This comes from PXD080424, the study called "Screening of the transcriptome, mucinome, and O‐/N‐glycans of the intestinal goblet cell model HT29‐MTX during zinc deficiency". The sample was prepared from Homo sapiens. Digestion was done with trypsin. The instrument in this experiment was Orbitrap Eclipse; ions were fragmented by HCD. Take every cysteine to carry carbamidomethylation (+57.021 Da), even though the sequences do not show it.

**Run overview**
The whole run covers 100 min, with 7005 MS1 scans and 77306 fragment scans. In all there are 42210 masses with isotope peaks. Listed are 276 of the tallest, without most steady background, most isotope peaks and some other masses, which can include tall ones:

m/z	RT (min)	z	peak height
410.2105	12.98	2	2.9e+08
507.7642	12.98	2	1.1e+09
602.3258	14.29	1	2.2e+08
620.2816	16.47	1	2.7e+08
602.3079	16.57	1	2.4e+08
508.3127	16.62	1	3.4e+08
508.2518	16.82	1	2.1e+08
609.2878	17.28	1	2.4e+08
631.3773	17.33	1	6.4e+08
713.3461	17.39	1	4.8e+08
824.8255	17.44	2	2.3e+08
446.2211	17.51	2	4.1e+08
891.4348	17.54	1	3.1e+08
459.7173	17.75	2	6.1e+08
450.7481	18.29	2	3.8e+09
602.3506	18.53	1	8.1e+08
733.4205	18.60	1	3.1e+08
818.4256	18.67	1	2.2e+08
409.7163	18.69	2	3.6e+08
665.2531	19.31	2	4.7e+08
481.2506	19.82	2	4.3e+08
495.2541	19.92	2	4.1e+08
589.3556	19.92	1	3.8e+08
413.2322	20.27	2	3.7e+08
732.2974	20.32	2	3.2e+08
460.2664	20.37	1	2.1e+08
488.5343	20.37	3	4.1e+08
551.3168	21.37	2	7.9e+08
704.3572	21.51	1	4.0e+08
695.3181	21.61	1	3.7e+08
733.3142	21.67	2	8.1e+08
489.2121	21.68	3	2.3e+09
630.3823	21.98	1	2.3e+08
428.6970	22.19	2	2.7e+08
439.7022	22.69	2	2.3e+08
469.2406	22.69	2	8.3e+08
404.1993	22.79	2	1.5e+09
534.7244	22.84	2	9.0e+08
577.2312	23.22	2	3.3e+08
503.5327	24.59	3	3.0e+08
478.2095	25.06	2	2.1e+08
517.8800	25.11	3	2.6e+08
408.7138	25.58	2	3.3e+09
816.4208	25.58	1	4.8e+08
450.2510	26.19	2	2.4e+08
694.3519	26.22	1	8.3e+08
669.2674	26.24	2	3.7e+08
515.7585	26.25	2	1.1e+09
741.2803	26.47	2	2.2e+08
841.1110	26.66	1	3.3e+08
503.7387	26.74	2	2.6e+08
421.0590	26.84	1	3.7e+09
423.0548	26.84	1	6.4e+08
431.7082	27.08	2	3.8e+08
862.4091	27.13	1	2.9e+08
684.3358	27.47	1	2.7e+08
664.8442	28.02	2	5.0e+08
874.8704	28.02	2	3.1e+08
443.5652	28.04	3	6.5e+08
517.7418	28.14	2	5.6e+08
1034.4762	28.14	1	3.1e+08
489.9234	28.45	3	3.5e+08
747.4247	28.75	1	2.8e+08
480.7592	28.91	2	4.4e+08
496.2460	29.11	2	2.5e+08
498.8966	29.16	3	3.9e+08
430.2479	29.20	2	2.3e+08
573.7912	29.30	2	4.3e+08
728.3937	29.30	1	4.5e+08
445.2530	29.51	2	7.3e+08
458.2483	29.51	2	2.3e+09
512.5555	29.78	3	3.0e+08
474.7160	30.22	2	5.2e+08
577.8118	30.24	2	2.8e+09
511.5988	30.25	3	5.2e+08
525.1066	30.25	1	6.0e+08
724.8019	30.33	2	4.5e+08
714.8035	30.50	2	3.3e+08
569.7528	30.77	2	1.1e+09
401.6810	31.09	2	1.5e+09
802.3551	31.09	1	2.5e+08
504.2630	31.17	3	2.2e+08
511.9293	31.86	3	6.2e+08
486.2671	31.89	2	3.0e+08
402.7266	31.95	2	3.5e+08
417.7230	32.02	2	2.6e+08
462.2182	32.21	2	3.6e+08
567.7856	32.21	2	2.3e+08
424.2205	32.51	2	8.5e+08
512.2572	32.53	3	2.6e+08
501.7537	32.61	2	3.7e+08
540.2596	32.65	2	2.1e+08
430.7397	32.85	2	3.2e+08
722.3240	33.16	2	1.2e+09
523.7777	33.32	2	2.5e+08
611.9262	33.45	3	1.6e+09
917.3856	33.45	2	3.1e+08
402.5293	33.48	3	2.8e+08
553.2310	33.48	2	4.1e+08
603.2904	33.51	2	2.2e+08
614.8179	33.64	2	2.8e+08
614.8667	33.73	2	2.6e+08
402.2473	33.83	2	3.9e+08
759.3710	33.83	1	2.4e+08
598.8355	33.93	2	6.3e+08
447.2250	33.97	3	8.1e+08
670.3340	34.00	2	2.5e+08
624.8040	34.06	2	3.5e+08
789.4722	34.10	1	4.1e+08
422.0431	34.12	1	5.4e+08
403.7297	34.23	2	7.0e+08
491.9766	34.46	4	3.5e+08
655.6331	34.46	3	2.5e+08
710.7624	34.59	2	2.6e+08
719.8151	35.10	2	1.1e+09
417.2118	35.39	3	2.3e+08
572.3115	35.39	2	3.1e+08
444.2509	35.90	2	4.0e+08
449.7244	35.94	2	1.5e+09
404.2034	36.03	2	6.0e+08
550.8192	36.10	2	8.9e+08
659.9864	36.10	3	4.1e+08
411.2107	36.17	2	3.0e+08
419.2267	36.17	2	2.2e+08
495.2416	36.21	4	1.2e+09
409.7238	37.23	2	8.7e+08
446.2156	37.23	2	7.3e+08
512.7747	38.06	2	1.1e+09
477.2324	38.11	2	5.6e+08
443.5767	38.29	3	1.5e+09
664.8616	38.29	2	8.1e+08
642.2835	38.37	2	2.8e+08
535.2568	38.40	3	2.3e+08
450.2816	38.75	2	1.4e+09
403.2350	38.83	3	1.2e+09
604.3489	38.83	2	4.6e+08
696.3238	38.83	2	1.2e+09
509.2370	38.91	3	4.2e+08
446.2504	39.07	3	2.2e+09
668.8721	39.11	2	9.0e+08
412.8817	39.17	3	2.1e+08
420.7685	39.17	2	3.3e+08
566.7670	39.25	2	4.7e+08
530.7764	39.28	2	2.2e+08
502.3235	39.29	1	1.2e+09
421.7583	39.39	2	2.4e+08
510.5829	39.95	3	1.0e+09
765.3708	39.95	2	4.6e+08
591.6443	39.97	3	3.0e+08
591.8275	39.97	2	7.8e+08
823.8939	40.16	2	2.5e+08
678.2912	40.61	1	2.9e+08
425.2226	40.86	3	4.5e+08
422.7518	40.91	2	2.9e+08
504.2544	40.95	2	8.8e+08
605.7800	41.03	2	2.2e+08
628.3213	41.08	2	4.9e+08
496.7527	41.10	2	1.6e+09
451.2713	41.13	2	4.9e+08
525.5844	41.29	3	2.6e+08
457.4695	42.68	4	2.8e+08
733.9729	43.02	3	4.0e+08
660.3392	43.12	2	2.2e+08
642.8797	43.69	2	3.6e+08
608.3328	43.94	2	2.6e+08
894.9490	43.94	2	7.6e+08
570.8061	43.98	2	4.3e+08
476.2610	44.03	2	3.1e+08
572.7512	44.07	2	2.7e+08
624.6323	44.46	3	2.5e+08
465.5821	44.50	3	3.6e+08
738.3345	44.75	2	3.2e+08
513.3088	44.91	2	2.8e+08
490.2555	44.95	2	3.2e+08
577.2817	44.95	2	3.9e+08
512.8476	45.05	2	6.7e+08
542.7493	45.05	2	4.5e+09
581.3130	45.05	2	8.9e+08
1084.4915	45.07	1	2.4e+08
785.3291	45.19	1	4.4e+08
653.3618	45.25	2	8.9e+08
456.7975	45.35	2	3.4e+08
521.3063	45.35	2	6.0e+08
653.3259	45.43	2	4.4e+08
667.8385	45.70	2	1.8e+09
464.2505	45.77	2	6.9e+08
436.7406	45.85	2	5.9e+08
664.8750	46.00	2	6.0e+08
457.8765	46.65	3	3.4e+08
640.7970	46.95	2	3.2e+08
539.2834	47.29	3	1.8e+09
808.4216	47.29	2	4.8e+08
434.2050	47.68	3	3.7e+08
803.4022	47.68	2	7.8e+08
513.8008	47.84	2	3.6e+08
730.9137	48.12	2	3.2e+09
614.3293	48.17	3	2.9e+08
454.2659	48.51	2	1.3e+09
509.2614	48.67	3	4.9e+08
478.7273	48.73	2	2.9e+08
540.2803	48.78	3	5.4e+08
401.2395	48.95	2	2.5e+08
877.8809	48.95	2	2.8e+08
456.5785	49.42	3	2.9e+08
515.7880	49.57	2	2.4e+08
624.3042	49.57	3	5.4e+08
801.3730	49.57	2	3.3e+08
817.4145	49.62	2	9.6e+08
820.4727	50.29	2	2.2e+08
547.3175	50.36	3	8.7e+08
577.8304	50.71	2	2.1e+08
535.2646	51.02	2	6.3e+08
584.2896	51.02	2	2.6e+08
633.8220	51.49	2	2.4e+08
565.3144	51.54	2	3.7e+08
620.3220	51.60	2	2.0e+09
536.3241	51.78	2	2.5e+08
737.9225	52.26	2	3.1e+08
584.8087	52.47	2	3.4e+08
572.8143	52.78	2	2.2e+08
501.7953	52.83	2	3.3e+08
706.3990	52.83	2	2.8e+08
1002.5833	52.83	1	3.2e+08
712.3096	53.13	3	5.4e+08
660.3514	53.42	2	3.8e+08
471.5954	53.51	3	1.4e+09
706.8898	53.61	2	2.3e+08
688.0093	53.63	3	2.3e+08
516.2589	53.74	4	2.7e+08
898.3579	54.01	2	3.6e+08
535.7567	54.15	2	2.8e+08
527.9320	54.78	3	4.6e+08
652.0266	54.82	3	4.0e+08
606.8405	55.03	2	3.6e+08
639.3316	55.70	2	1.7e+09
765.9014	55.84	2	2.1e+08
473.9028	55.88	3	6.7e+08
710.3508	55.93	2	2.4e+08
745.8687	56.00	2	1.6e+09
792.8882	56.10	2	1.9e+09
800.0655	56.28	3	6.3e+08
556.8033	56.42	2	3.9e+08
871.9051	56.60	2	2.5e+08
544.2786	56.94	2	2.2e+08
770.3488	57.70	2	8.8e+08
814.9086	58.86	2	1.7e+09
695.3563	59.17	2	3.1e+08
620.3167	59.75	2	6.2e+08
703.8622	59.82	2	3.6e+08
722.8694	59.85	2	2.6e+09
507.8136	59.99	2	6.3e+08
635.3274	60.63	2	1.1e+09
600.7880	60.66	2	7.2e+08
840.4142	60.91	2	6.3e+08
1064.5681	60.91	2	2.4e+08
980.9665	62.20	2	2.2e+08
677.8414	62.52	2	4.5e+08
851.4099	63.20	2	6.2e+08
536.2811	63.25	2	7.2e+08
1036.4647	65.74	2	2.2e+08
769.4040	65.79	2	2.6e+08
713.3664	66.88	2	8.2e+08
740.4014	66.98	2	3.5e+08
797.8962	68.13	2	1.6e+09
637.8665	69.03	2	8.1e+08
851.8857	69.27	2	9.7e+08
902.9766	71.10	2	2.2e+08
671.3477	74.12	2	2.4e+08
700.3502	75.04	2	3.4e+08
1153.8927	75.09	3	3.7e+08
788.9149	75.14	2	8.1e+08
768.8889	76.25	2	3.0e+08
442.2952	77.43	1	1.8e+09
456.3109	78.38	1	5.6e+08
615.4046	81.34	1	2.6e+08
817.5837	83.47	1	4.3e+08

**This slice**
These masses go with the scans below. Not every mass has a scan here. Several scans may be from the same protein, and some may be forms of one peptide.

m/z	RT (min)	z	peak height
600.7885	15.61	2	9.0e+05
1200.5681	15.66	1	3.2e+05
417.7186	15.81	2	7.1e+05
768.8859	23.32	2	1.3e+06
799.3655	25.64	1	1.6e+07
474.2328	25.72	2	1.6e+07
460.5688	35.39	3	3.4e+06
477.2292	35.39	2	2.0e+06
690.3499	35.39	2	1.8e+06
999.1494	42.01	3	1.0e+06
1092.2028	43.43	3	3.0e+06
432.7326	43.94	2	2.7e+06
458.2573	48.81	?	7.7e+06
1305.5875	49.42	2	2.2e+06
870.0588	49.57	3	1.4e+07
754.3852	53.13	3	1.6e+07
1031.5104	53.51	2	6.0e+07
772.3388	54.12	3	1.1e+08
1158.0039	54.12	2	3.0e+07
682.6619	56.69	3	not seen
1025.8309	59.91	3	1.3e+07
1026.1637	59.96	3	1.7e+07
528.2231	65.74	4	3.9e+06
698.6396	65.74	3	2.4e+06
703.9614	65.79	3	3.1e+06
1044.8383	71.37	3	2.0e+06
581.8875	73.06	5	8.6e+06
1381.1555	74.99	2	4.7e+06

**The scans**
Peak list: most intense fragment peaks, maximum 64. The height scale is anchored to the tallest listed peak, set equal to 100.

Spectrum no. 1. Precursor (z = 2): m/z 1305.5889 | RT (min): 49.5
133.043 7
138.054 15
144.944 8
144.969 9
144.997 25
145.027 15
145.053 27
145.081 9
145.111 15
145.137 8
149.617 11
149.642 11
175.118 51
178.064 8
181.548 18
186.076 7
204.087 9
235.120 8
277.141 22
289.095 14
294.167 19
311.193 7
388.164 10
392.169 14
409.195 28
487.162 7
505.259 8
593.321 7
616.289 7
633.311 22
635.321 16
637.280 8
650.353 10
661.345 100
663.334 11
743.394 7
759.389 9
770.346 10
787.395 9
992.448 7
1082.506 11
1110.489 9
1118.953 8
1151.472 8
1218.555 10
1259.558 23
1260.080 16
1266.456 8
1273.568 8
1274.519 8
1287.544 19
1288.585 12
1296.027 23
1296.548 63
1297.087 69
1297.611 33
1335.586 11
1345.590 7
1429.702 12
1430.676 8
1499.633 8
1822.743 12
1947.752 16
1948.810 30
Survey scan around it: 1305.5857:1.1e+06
Match: HRDLAGHCYYALCSQ[Deamidated]DCQVVR isolated at M+1, 0.80 or HRDLAGHCYYALCSQDCQVVR isolated at M+2, 0.10
Fragment matches for the leading candidate: immonium C(cam) 133.043, y1 175.118, b2-NH3 277.141, internal CQ 289.095, b2 294.167, internal CQV 388.164, b3-NH3 392.169, b3 409.195, internal CYY 487.162, b5 593.321, b6-NH3 633.311, b10(2+) 637.280, y5 661.345, b7 787.395, y8 992.448, b9 1110.489, b18(2+) 1118.953, y14 1822.743, b16 1948.810

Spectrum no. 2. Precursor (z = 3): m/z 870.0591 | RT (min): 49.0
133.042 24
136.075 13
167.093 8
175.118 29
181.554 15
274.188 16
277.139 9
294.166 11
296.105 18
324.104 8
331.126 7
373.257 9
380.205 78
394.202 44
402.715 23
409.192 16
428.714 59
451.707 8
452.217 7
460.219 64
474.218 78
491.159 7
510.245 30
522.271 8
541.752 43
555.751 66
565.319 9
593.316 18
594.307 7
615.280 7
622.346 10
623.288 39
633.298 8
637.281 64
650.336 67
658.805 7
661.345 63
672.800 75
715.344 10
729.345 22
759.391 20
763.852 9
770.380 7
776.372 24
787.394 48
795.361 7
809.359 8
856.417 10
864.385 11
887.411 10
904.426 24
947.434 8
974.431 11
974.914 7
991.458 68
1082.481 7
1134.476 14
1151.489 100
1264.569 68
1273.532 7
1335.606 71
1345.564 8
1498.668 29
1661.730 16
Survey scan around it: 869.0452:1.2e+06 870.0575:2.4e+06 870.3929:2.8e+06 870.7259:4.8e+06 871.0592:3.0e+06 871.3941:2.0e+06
Match: HRDLAGHCYYALCSQDCQVVR, 0.99
Fragment matches: immonium C(cam) 133.042, immonium Y 136.075, y1 175.118, y2 274.188, b2-NH3 277.139, b2 294.166, internal CY-CO 296.105, internal CY 324.104, internal SQD 331.126, y3 373.257, b7(2+) 394.202, b3 409.192, b8(2+) 474.218, b4 522.271, b9(2+) 555.751, a5 565.319, b5 593.316, a6 622.346, b6-NH3 633.298, b10(2+) 637.281, b6 650.336, y5 661.345, b11(2+) 672.800, b12(2+) 729.345, b7-NH3 770.380, y6 776.372, b7 787.394, b13(2+) 809.359, prec-NH3(3+) 864.385, y7-NH3 887.411, y7 904.426, b8 947.434, b16(2+) 974.431, y8 991.458, y9-NH3 1134.476, y9 1151.489, y10 1264.569, b10 1273.532, y11 1335.606, y12 1498.668, y13 1661.730

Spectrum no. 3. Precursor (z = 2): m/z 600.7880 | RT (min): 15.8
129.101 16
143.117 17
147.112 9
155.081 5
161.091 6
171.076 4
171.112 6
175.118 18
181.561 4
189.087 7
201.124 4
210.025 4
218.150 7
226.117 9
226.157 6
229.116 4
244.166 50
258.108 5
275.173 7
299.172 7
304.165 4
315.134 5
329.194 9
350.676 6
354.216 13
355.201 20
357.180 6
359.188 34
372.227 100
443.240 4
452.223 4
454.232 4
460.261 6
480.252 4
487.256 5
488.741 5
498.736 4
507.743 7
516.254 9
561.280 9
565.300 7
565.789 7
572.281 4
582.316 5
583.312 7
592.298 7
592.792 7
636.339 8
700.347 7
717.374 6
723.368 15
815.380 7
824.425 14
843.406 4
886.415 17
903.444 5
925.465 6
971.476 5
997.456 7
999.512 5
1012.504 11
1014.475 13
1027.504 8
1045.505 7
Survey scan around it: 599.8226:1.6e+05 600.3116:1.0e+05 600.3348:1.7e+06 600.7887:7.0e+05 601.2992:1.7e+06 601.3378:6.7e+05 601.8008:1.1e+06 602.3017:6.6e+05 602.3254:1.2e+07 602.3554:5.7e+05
Match: TSSTTSATTTSR, 0.99
Fragment matches: a2 161.091, b2-H2O 171.076, y1 175.118, b2 189.087, b3-H2O 258.108, y9-H2O(2+) 454.232, y5 565.300, y6 636.339, y7 723.368, y8 824.425, y9 925.465, y10 1012.504

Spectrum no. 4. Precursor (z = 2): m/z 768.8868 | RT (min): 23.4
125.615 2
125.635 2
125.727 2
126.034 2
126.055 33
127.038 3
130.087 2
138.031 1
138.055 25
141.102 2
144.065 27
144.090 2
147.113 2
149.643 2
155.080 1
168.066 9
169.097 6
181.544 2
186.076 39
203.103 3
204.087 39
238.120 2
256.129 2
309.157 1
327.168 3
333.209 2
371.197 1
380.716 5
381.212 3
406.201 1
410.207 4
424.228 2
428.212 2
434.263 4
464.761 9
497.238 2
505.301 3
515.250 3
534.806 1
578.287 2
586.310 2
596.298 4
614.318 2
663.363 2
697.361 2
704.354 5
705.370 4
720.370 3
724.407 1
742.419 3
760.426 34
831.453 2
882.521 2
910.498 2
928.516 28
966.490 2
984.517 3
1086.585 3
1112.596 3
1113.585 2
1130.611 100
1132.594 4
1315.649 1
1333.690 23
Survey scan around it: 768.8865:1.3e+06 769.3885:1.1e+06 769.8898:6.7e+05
Match: TTPAPGTATSVK plus O-linked sugar of composition HexNAc2 (+406.159 Da), site not determined, 0.90
Fragment matches: y1-NH3 130.087, oxonium HexNAc fragment 138.055, internal PA-CO 141.102, oxonium HexNAc fragment 144.065, y1 147.113, oxonium HexNAc-2H2O 168.066, internal PA 169.097, oxonium HexNAc-H2O 186.076, b2 203.103, oxonium HexNAc 204.087, internal PGT-H2O 238.120, internal PGT 256.129, internal APGT 327.168, y3 333.209, b4 371.197, y8(2+) 380.716, y4 434.263, y10(2+) 464.761, y5 505.301, internal PGTATS 515.250, y7 663.363, b8 697.361, y8-H2O 742.419, y8 760.426, y9 831.453, y10-H2O 910.498, y10 928.516, b11-H2O 966.490, b11 984.517, Y0 1130.611, Y1 1333.690

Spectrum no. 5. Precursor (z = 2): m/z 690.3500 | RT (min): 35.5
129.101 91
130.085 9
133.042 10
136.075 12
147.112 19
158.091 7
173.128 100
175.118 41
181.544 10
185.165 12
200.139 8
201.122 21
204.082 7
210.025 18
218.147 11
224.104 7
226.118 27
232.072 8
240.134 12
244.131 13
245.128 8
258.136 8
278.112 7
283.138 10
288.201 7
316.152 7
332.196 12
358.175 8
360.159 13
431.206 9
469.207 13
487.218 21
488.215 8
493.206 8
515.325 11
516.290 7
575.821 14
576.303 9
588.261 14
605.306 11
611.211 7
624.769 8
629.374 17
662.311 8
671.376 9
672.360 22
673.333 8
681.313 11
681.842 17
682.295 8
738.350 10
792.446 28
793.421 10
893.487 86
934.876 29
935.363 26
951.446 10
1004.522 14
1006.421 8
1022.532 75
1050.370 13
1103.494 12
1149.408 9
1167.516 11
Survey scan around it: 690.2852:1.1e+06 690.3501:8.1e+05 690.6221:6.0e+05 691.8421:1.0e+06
Match: GGDKETYNNIIR, 0.99
Fragment matches: immonium Y 136.075, y1-NH3 158.091, y1 175.118, y2 288.201, b4 358.175, b5-H2O 469.207, b5 487.218, internal TYNN 493.206, y4 515.325, y9(2+) 575.821, b6 588.261, y5 629.374, prec-NH3(2+) 681.842, y6 792.446, y7 893.487, y8-H2O 1004.522, y8 1022.532

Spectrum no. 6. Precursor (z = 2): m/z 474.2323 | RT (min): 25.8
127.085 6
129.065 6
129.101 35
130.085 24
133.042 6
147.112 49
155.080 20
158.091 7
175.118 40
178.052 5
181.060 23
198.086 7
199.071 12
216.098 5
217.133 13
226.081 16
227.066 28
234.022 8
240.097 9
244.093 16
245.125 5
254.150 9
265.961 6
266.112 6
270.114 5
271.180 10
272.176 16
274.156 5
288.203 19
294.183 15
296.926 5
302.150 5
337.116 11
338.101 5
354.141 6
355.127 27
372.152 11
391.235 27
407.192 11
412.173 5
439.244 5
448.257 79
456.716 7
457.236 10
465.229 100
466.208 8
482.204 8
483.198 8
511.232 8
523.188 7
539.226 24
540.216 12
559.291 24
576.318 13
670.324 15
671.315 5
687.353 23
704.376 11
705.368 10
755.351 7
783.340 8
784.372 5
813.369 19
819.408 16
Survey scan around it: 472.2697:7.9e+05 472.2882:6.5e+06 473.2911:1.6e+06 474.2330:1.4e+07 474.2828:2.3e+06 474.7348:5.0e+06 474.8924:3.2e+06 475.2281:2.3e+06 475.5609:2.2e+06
Match: QDQQGPFK, 0.99
Fragment matches: y1-H2O 129.101, y1-NH3 130.085, y1 147.112, a2 216.098, b2-H2O 226.081, b2-NH3 227.066, b2 244.093, y2 294.183, internal GPF 302.150, b3-H2O 354.141, b3-NH3 355.127, b3 372.152, y3 391.235, y4 448.257, prec-H2O(2+) 465.229, b4-H2O 482.204, b5-H2O 539.226, y5-NH3 559.291, y5 576.318, y6-NH3 687.353, y6 704.376, b7-H2O 783.340, y7 819.408

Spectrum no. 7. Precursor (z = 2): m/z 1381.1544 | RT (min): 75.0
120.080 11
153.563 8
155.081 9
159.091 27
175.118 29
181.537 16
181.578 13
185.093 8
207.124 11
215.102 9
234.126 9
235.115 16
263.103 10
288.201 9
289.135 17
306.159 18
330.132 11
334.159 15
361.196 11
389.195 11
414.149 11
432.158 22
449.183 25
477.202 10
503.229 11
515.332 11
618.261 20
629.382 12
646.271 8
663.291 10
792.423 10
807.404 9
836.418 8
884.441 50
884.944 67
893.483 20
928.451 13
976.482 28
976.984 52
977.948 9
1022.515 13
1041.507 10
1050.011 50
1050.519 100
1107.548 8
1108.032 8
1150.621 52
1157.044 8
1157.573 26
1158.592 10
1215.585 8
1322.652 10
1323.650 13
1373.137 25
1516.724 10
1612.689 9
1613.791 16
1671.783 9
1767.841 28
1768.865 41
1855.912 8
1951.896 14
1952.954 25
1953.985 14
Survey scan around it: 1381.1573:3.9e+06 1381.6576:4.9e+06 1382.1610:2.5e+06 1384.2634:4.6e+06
Relative to scan 5, this peptide measures about 1381.61 Da heavier. Recurring here: scan 5's y1, y2, y4, y5, y7 and y8.
Match: WFDVDFPSPGPHGGDKETYNNIIR, 0.99
Fragment matches: immonium F 120.080, immonium W 159.091, y1 175.118, y2 288.201, a2 306.159, internal DVD 330.132, b2 334.159, internal PGPH 389.195, b3 449.183, y4 515.332, y5 629.382, y6 792.423, y14(2+) 807.404, y16(2+) 884.441, y16(2+) M+1 884.944, y7 893.483, y18(2+) 976.482, y18(2+) M+1 976.984, y8 1022.515, y19-NH3(2+) 1041.507, y19(2+) 1050.011, y19(2+) M+1 1050.519, y20(2+) 1107.548, y9 1150.621, y21(2+) 1157.044, y11 1322.652, y11 M+1 1323.650, y13 1516.724, y14 1613.791, b18-H2O 1951.896

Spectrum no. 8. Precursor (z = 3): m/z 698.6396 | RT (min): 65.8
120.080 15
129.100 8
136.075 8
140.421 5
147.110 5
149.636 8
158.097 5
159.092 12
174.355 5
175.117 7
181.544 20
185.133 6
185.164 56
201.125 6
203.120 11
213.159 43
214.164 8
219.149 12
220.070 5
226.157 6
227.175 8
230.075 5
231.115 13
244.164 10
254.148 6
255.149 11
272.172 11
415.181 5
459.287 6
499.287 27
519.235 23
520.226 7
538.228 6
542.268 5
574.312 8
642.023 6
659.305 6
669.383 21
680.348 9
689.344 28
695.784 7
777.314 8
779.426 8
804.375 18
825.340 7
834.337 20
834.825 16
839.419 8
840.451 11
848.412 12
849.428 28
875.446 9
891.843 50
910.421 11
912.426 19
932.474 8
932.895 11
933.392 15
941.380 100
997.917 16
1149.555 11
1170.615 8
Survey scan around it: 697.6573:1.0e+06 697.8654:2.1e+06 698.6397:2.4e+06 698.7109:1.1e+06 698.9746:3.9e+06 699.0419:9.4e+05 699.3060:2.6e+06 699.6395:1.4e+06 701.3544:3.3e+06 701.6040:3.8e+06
Match: VLVDNYFCGAEDGLSCPR with a sodium ion in place of a proton (+21.982 Da) (unlocalised), 0.90
Fragment matches: immonium F 120.080, immonium Y 136.075, y1 175.117, a2 185.164, internal LS 201.125, b2 213.159, b2 M+1 214.164, y2-NH3 255.149, y2 272.172, y3-NH3 415.181, y4 519.235, y6 689.344, y12(2+) 695.784, y13(2+) 777.314, y7 804.375, y14-H2O(2+) 825.340, y14(2+) 834.337, y15(2+) 891.843, y16(2+) 941.380, y17(2+) 997.917

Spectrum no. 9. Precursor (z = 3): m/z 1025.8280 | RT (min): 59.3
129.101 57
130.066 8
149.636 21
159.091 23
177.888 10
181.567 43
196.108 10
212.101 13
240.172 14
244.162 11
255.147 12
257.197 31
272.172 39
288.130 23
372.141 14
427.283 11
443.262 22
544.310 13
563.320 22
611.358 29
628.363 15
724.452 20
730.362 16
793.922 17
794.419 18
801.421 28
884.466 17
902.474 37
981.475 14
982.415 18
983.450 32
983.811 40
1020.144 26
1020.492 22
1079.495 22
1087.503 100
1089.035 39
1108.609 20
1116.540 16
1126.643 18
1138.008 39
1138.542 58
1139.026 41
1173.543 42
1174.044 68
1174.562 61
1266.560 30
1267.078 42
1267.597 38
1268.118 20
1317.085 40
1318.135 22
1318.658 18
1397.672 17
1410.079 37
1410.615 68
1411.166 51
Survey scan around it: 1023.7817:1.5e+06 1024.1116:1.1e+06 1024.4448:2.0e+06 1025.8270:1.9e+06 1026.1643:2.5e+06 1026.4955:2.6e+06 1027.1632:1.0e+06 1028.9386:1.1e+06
Match: KKGETWATPNCSEATCEGNNVISLRPR, 0.90
Fragment matches: b2(2+) 129.101, immonium W 159.091, b2-NH3 240.172, y2-NH3 255.147, b2 257.197, y2 272.172, b4 443.262, b5 544.310, y10(2+) 563.320, y5-NH3 611.358, y6-NH3 724.452, y14(2+) 793.922, y14(2+) M+1 794.419, b7 801.421, b8-H2O 884.466, b8 902.474, prec-NH3(3+) 1020.144, y19(2+) 1087.503, y10-NH3 1108.609, y21(2+) 1173.543, y21(2+) M+1 1174.044, y12-NH3 1397.672

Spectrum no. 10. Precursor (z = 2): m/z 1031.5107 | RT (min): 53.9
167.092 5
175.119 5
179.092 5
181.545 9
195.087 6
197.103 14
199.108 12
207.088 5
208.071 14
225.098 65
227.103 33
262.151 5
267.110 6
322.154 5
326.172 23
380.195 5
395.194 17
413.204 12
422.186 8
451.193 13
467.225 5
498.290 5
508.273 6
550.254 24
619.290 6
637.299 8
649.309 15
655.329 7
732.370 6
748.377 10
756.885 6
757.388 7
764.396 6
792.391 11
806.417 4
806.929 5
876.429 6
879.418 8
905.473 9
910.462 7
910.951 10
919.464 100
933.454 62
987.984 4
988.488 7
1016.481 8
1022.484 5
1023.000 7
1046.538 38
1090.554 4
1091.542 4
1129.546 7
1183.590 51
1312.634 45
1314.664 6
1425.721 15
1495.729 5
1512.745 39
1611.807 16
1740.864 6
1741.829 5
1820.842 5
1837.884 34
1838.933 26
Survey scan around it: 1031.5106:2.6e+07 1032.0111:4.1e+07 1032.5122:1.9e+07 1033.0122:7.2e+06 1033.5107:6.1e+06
Match: SHPEVSIEHLGQVVQCSR, 0.99
Fragment matches: y1 175.119, a2 197.103, internal PE-CO 199.108, b2-H2O 207.088, b2 225.098, internal PE 227.103, y2 262.151, internal EH 267.110, b3 322.154, internal PEV 326.172, internal PEVS 413.204, y3 422.186, b4 451.193, internal SIEH 467.225, b5 550.254, b6-H2O 619.290, b6 637.299, y5 649.309, internal PEVSIE 655.329, b7-H2O 732.370, y6 748.377, b14(2+) 756.885, b14(2+) M+1 757.388, y14(2+) 806.417, y7 876.429, b8 879.418, y16-H2O(2+) 910.462, y16-NH3(2+) 910.951, y16(2+) 919.464, y8 933.454, y17(2+) 987.984, a9 988.488, b9 1016.481, prec-NH3(2+) 1023.000, y9 1046.538, b10 1129.546, y10 1183.590, y11 1312.634, b12 1314.664, y12 1425.721, b14-NH3 1495.729, y13 1512.745, y14 1611.807, y15 1740.864

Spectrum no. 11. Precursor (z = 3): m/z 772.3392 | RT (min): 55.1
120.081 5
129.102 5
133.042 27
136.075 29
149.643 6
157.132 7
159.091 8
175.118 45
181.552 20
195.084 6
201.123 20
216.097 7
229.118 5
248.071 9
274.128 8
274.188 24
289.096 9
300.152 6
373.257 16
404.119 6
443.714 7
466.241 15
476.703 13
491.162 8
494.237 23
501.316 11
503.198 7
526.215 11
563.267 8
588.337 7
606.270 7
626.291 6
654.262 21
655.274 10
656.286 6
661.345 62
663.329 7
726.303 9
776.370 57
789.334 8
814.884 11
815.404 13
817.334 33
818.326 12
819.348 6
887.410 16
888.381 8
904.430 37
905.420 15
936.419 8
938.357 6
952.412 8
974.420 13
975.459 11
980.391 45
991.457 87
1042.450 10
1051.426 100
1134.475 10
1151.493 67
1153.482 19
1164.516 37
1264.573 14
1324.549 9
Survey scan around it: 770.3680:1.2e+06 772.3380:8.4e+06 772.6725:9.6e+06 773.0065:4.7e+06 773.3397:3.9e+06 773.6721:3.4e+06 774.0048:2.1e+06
Against scan 2, the neutral mass is about 293.16 Da lighter. Shared peaks include that scan's y2, y3, y5, y6, y7, y8, y9 and y10. Moved by the same mass: that scan's b4 to 229.118 (b2 here), b5 to 300.152 (b3 here), b7 to 494.237 (b5 here), b8 to 654.262 (b6 here), b10 to 980.391 (b8 here).
Match: DLAGHCYYALCSQDCQVVR, 0.99
Fragment matches: immonium C(cam) 133.042, immonium Y 136.075, y1 175.118, a2 201.123, internal SQ 216.097, b2 229.118, internal CS 248.071, y2 274.188, internal CQ 289.096, b3 300.152, y3 373.257, y7-H2O(2+) 443.714, a5 466.241, b5 494.237, y4 501.316, b9(2+) 526.215, b6 654.262, y5 661.345, y6 776.370, a7 789.334, b7 817.334, y7-NH3 887.410, y7 904.430, y8-NH3 974.420, b8 980.391, y8 991.457, b9 1051.426, y9-NH3 1134.475, y9 1151.493, b10 1164.516, y10 1264.573, b11 1324.549

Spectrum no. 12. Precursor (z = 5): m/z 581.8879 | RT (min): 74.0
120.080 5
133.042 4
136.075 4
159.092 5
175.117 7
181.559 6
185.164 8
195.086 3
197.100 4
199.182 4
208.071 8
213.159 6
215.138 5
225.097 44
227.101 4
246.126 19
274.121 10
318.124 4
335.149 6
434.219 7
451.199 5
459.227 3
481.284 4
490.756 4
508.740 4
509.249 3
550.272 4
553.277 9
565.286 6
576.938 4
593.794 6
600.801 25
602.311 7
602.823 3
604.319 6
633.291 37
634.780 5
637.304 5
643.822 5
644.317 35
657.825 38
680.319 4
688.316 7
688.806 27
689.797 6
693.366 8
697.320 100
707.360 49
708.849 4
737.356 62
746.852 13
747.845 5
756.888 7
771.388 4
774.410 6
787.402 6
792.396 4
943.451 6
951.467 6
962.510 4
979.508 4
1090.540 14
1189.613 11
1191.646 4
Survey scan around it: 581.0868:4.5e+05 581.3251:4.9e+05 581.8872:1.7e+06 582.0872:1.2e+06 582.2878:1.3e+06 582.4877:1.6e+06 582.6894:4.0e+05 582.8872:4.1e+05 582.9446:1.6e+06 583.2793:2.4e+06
Against scan 10, the neutral mass is about 843.40 Da heavier. Shared peaks include scan 10's b2, b4, b6, b14(2+) and y1.
Match: SHPEVSIEHLGQVVQCSREEGLVCR, 0.99
Fragment matches: immonium C(cam) 133.042, y1 175.117, internal LV-CO 185.164, a2 197.100, internal LV 213.159, b2 225.097, internal PE 227.101, y2-NH3 318.124, y2 335.149, y3 434.219, b4 451.199, b9(2+) 508.740, b5 550.272, y9(2+) 553.277, b10(2+) 565.286, b11(2+) 593.794, y5 604.319, y10(2+) 633.291, b6 637.304, b12(2+) 657.825, y11-H2O(2+) 688.316, y11-NH3(2+) 688.806, y11(2+) 697.320, b13(2+) 707.360, y12(2+) 746.852, b14(2+) 756.888

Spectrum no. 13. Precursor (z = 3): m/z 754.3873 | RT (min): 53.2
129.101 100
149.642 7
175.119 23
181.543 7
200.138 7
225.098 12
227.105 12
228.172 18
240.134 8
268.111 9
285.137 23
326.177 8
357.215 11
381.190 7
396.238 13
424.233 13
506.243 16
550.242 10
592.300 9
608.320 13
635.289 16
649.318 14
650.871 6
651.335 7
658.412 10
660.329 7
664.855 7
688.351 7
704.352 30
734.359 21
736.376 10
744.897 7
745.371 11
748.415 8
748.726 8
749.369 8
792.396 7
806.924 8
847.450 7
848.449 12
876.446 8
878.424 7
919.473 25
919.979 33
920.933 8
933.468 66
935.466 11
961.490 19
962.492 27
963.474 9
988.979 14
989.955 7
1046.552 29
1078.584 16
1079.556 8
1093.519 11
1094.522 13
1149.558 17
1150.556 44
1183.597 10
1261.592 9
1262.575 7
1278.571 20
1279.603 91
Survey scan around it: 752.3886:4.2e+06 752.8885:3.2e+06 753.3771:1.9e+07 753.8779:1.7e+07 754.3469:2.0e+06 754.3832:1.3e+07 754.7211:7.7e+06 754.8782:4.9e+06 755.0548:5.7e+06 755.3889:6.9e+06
Relative to scan 10, this peptide measures about 199.13 Da heavier. The peaks in common include that scan's y1, y5, y7, y8, y9, y10 and y16(2+). Shifted by that mass: that scan's b2 to 424.233 (b4 here).
Match: AKSHPEVSIEHLGQVVQCSR, 0.90
Fragment matches: y1 175.119, b2 200.138, a4 396.238, b4 424.233, y4 550.242, y10(2+) 592.300, b11(2+) 608.320, y5 649.318, b12(2+) 664.855, y12-H2O(2+) 704.352, prec-NH3(3+) 748.726, b15(2+) 806.924, b16-H2O(2+) 847.450, y7 876.446, y16(2+) 919.473, y16(2+) M+1 919.979, y8 933.468, y9 1046.552, y10 1183.597
Looks chimeric with: VKEGMNIVEAMER (2+), giving b2 228.172, b3 357.215, y4 506.243, y5 635.289, y6 734.359

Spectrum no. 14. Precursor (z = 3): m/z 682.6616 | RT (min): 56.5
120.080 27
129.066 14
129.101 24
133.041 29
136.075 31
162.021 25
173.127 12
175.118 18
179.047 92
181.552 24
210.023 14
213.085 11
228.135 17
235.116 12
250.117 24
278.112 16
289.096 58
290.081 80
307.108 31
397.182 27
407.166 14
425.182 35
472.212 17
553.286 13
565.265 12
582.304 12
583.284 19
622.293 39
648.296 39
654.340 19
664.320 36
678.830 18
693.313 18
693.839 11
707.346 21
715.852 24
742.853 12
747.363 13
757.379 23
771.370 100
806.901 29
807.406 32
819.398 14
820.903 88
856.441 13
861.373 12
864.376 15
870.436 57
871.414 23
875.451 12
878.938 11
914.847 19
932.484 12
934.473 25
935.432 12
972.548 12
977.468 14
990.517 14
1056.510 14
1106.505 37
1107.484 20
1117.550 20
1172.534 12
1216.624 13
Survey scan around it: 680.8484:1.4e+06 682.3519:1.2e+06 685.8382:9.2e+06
Match: AESHPEVNIEHLGQVVQC, 0.99
Fragment matches: immonium C(cam) 133.041, y1 179.047, internal NI 228.135, y2-H2O 289.096, y2-NH3 290.081, y2 307.108, a4 397.182, b4-H2O 407.166, b4 425.182, y10-NH3(2+) 583.284, b11(2+) 622.293, b12(2+) 678.830, b13(2+) 707.346, b14(2+) 771.370, b15(2+) 820.903, b8 864.376, b16(2+) 870.436, y15-NH3(2+) 871.414, b17(2+) 934.473, b9 977.468, b10 1106.505

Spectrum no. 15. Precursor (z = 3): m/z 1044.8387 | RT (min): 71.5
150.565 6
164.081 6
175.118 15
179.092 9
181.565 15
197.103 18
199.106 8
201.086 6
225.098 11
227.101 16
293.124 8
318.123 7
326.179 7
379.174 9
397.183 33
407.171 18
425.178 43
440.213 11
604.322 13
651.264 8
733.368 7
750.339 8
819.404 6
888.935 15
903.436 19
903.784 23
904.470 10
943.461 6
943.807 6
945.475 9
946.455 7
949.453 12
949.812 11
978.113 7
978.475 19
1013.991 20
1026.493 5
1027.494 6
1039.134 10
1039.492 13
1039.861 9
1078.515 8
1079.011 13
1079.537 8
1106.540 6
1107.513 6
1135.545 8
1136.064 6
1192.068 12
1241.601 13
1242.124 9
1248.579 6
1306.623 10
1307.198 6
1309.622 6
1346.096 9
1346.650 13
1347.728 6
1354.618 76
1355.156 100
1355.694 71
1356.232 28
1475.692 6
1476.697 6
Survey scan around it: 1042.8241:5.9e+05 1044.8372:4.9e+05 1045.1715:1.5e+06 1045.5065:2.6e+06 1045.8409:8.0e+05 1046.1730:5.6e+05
Match: AESHPEVNIEHLGQVVQCSREEGLVCR, 0.90
Fragment matches: y1 175.118, b2 201.086, y2-NH3 318.123, a4 397.183, b4-H2O 407.171, b4 425.178, internal PEVN 440.213, y5 604.322, b6 651.264, y6 733.368, b7 750.339, y15(2+) 888.935, y16(2+) 945.475, y17(2+) 1013.991, y18(2+) 1078.515, y18(2+) M+1 1079.011, b20(2+) 1136.064, y20(2+) 1192.068, y21(2+) 1241.601, y12-NH3 1475.692, y12-NH3 M+1 1476.697

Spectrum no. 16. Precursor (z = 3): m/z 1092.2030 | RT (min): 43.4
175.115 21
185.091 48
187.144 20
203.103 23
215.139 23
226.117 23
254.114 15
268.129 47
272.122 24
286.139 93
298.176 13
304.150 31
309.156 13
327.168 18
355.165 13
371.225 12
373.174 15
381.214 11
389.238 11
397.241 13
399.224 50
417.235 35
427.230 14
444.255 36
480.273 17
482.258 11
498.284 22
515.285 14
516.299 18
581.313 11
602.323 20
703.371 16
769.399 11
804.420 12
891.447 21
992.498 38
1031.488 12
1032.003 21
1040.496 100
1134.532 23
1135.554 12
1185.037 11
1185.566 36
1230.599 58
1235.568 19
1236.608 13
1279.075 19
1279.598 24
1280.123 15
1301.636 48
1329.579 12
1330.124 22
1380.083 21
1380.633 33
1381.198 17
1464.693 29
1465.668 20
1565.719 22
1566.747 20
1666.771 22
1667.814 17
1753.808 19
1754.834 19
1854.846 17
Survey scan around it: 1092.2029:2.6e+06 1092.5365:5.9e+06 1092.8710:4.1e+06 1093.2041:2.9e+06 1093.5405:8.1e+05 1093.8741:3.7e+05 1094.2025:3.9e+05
Match: TTTLVTTSTTSTPQTSTTYAHTTSTTSAPTAR, 0.99
Fragment matches: y1 175.115, b2-H2O 185.091, internal TL-CO 187.144, b2 203.103, internal TL 215.139, internal PQ 226.117, b3-H2O 286.139, b3 304.150, a4 389.238, b4-H2O 399.224, b4 417.235, y4-NH3 427.230, y4 444.255, b5-H2O 498.284, y5 515.285, b5 516.299, y6 602.323, y7 703.371, y8 804.420, y9 891.447, y10 992.498, y20-H2O(2+) 1031.488, y20-NH3(2+) 1032.003, y20(2+) 1040.496, y22(2+) 1134.532, y23(2+) 1185.037, y12 1230.599, y24(2+) 1235.568, y25(2+) 1279.075, y13 1301.636, b27(2+) 1380.633, y14 1464.693, y15 1565.719, y16 1666.771, y17 1753.808, y18 1854.846

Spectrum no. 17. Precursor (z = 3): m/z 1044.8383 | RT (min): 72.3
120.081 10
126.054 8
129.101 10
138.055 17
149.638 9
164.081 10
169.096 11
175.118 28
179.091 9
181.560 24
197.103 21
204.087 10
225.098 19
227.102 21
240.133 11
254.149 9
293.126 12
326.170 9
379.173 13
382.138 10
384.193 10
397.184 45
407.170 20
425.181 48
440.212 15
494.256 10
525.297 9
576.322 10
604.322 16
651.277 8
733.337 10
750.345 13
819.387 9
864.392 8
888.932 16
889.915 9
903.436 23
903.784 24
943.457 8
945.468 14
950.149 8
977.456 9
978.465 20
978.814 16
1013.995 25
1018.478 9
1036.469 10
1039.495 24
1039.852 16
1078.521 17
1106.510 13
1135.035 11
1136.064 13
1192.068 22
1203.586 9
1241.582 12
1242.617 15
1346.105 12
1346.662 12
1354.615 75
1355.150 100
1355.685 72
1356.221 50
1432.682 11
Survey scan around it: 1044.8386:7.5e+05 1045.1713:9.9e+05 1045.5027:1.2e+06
The same precursor as scan 15. The peaks in common include scan 15's b20(2+), y1, y5, y15(2+), y16(2+), y17(2+), y18(2+) and y20(2+).
Match: AESHPEVNIEHLGQVVQCSREEGLVCR, 0.90
Fragment matches: y1 175.118, b4-H2O(2+) 204.087, internal PEV 326.170, a4 397.184, b4-H2O 407.170, b4 425.181, internal PEVN 440.212, y5 604.322, b6 651.277, b7 750.345, b8 864.392, y15(2+) 888.932, y16(2+) 945.468, b9 977.456, y17(2+) 1013.995, y18(2+) 1078.521, b10 1106.510, b20(2+) 1136.064, y20(2+) 1192.068

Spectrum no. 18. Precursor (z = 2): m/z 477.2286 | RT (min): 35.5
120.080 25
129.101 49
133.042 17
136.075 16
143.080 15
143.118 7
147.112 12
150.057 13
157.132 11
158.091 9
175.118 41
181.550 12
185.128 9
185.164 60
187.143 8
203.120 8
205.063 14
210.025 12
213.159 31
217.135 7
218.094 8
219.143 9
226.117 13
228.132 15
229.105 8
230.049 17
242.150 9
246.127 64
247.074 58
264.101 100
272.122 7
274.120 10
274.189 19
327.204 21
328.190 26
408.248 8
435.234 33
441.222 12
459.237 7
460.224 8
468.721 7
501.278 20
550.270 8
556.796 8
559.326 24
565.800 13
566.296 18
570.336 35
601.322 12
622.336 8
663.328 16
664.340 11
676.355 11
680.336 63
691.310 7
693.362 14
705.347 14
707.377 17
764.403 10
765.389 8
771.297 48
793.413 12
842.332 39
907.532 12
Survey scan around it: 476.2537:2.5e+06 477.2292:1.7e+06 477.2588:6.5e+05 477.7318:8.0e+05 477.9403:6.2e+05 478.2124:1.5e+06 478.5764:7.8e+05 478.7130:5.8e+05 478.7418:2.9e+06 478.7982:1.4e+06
Match: CLNYEVR, 0.98
Fragment matches: a1 133.042, immonium Y 136.075, y1-NH3 158.091, y1 175.118, a2 246.127, b2 274.120, y2 274.189, prec-NH3(2+) 468.721, y4 566.296, y5 680.336, y6 793.413

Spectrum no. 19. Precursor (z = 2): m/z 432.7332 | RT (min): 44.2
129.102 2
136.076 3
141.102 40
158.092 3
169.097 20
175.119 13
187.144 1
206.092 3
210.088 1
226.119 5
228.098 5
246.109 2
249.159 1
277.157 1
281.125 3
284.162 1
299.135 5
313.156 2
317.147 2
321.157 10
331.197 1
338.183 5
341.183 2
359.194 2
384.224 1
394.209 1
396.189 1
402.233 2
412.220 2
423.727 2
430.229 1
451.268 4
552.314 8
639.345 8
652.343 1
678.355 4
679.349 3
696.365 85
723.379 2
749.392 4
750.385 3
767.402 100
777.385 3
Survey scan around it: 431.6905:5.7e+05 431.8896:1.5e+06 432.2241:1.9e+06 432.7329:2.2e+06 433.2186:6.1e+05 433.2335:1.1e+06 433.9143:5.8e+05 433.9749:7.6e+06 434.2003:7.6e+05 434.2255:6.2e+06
Match: PAGSTIYR, 0.99
Fragment matches: immonium Y 136.076, a2 141.102, y1-NH3 158.092, b2 169.097, y1 175.119, b3 226.119, internal GST-H2O 228.098, internal GST 246.109, internal IY-CO 249.159, internal IY 277.157, b4 313.156, internal AGST 317.147, y2-NH3 321.157, y2 338.183, internal GSTI 359.194, b5-H2O 396.189, prec-H2O(2+) 423.727, y3 451.268, y4 552.314, y5 639.345, y6-H2O 678.355, y6-NH3 679.349, y6 696.365, y7-H2O 749.392, y7-NH3 750.385, y7 767.402

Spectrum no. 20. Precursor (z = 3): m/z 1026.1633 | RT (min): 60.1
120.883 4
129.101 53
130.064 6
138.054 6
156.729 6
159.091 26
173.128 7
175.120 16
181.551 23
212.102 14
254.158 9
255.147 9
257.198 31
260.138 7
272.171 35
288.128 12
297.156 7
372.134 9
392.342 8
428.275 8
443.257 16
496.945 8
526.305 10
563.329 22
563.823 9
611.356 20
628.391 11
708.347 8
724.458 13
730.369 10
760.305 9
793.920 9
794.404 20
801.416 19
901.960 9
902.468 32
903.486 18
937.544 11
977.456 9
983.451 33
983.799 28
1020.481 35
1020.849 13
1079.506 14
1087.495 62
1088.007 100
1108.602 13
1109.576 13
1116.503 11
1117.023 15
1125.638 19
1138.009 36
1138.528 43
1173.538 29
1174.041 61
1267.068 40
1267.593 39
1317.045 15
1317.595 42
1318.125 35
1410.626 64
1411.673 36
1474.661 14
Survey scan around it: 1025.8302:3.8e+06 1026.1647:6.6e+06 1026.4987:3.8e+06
Match: KKGETWATPNCSEATCEGN[Deamidated]NVISLRPR, 0.35 or KKGETWATPNCSEATCEGNN[Deamidated]VISLRPR, 0.25 or KKGETWATPN[Deamidated]CSEATCEGNNVISLRPR, 0.15
Fragment matches for the leading candidate: b2(2+) 129.101, immonium W 159.091, y1 175.120, internal PN 212.102, y2-NH3 255.147, b2 257.198, y2 272.171, internal PNC 372.134, y3 428.275, b4 443.257, b5-H2O 526.305, y10(2+) 563.823, y5-NH3 611.356, y5 628.391, y12(2+) 708.347, y6-NH3 724.458, y14(2+) 794.404, b7 801.416, b8 902.468, y8-NH3 937.544, prec-NH3(3+) 1020.481, y19-NH3(2+) 1079.506, y19(2+) 1088.007, y10-H2O 1108.602, y20(2+) 1138.528, y21(2+) 1174.041, y22(2+) 1267.068, y23(2+) 1317.595, y25(2+) 1410.626, y26(2+) 1474.661

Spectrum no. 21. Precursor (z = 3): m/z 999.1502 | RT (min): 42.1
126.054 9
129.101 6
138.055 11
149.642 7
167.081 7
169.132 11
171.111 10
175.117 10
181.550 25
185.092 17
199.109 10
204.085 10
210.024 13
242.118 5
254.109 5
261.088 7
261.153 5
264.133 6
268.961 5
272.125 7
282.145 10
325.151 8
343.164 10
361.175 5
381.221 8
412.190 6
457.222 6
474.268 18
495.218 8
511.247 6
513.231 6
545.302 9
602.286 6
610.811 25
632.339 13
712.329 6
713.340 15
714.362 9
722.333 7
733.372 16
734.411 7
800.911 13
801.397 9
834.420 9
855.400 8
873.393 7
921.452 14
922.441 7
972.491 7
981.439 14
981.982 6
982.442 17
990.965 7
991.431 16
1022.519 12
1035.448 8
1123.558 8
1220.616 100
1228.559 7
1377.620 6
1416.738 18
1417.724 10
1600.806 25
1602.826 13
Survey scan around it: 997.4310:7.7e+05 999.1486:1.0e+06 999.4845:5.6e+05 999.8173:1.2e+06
Match: TTSASTASTTSGPGSTPSPVPTTSTTSAPTTR, 0.90
Fragment matches: internal TP-CO 171.111, y1 175.117, b2-H2O 185.092, internal TP 199.109, internal PSP-H2O 264.133, b3-H2O 272.125, internal PSP 282.145, b4-H2O 343.164, b4 361.175, y4 474.268, y5 545.302, b7-H2O 602.286, y12(2+) 610.811, y6 632.339, y7 733.372, y16(2+) 800.911, y8 834.420, y9 921.452, y10 1022.519, b12-H2O 1035.448, y11 1123.558, y12 1220.616, b16-H2O 1377.620, y14 1416.738, y16 1600.806

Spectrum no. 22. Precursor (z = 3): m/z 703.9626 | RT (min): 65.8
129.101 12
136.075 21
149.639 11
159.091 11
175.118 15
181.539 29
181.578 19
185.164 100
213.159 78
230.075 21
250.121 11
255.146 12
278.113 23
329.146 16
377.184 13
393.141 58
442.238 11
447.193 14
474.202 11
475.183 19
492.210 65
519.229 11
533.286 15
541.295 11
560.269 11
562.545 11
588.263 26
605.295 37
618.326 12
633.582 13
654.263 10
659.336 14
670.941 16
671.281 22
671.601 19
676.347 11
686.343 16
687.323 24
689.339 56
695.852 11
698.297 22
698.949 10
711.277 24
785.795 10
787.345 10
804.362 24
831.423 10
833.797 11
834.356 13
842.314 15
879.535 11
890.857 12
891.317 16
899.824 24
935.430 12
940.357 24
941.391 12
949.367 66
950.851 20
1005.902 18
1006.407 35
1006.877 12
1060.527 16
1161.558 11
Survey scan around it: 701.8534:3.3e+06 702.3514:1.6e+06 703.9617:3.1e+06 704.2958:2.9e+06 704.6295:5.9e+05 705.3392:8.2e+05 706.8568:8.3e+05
Against scan 8, the neutral mass is about 15.97 Da heavier. Recurring here: that scan's b2, y1, y4, y6 and y7. Moved by the same mass, divided by the ion's charge: that scan's y14(2+) to 842.314, y15(2+) to 899.824, y16(2+) to 949.367, y17(2+) to 1005.902.
Match: VLVDNYFCGAEDGLSCPR plus a calcium ion in place of two protons (+37.947 Da), site not determined, 0.90
Fragment matches: immonium Y 136.075, y1 175.118, a2 185.164, b2 213.159, internal DN 230.075, y2-NH3 255.146, internal NY 278.113, internal VDN 329.146, internal DNY 393.141, internal VDNY 492.210, y4 519.229, b5 541.295, b6-H2O 686.343, b6-NH3 687.323, y6 689.339, y7-NH3 787.345, y7 804.362, y14-NH3(2+) 833.797, y14(2+) 842.314, y15-NH3(2+) 891.317, y15(2+) 899.824, y16-H2O(2+) 940.357, y16(2+) 949.367, y17(2+) 1005.902, y17(2+) M+1 1006.407

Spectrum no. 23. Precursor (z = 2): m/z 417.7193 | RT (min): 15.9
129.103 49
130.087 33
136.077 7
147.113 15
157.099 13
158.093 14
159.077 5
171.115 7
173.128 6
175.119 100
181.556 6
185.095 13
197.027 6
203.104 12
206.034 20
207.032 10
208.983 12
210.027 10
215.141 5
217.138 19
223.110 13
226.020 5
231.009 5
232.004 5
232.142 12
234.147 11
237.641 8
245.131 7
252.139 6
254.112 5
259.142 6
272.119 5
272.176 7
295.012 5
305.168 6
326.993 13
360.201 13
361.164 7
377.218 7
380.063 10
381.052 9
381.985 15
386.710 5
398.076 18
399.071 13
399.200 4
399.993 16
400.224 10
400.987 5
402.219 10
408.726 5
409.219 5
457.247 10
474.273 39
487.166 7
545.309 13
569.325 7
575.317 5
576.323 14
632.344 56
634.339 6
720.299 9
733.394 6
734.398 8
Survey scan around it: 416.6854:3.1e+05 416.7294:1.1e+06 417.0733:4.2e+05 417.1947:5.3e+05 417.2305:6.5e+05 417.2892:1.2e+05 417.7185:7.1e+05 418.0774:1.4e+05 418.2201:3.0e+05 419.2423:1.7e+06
Compared with scan 21, the neutral mass is about 2161.00 Da lighter. Recurring here: that scan's y1, y4, y5 and y6.
Match: TTSAPTTR, 0.99
Fragment matches: y1-NH3 158.093, y1 175.119, b2-H2O 185.095, b2 203.104, y4(2+) 237.641, y2-NH3 259.142, y3 377.218, y4-NH3 457.247, y4 474.273, y5 545.309, y6 632.344, y7 733.394

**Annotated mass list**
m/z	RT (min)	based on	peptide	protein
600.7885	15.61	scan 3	TSSTTSATTTSR	MUC5AC
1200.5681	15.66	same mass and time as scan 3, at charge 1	TSSTTSATTTSR	MUC5AC
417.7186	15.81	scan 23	TTSAPTTR	MUC5AC
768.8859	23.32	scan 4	TTPAPGTATSVK with O-linked sugar of composition HexNAc2 (+406.159 Da); the site is not settled	MUC5AC
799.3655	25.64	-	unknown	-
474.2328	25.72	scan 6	QDQQGPFK	MUC5AC
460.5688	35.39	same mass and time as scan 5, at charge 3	GGDKETYNNIIR	MUC5AC
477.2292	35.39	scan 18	CLNYEVR	MUC5AC
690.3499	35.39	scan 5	GGDKETYNNIIR	MUC5AC
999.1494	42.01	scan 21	TTSASTASTTSGPGSTPSPVPTTSTTSAPTTR	MUC5AC
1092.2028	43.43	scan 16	TTTLVTTSTTSTPQTSTTYAHTTSTTSAPTAR	MUC5AC
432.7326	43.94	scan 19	PAGSTIYR	MUC5AC
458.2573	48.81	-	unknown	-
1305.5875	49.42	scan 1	HRDLAGHCYYALCSQ[Deamidated]DCQVVR isolated at M+1 (uncertain)	MUC5AC
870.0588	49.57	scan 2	HRDLAGHCYYALCSQDCQVVR	MUC5AC
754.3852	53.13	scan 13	AKSHPEVSIEHLGQVVQCSR	MUC5AC
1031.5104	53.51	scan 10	SHPEVSIEHLGQVVQCSR	MUC5AC
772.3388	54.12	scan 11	DLAGHCYYALCSQDCQVVR	MUC5AC
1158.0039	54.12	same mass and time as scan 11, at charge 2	DLAGHCYYALCSQDCQVVR	MUC5AC
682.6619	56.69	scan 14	AESHPEVNIEHLGQVVQC	MUC5AC
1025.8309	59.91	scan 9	KKGETWATPNCSEATCEGNNVISLRPR	MUC5AC
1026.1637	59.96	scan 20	KKGETWATPNCSEATCEGN[Deamidated]NVISLRPR (only a guess)	MUC5AC, if the peptide is right
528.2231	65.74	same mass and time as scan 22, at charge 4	VLVDNYFCGAEDGLSCPR, carrying a calcium ion in place of two protons (+37.947 Da) at an undetermined site	MUC5AC
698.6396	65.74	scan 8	VLVDNYFCGAEDGLSCPR, carrying a sodium ion in place of a proton (+21.982 Da) at an undetermined site	MUC5AC
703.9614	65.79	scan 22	VLVDNYFCGAEDGLSCPR and a calcium ion in place of two protons (+37.947 Da), position not fixed by the fragments	MUC5AC
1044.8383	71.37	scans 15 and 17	AESHPEVNIEHLGQVVQCSREEGLVCR	MUC5AC
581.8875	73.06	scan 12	SHPEVSIEHLGQVVQCSREEGLVCR	MUC5AC
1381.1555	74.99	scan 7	WFDVDFPSPGPHGGDKETYNNIIR	MUC5AC

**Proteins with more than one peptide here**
- Scans 1, 2, 3, 4, 5, 6, 7, 8, 9, 10, 11, 12, 13, 14, 15, 16, 17, 18, 19, 21, 22 and 23: 19 peptides of Mucin-5AC (MUC5AC, P98088). These scans cover residues 1523-1534, 1752-1775, 1794-1820, 1822-1829, 1831-1837, 2252-2291, 2377-2388, 4393-4424, 4678-4704, 4792-4820, 4860-4886 and 4960-4977 of its 5654 residues. Scan 20 may belong here too.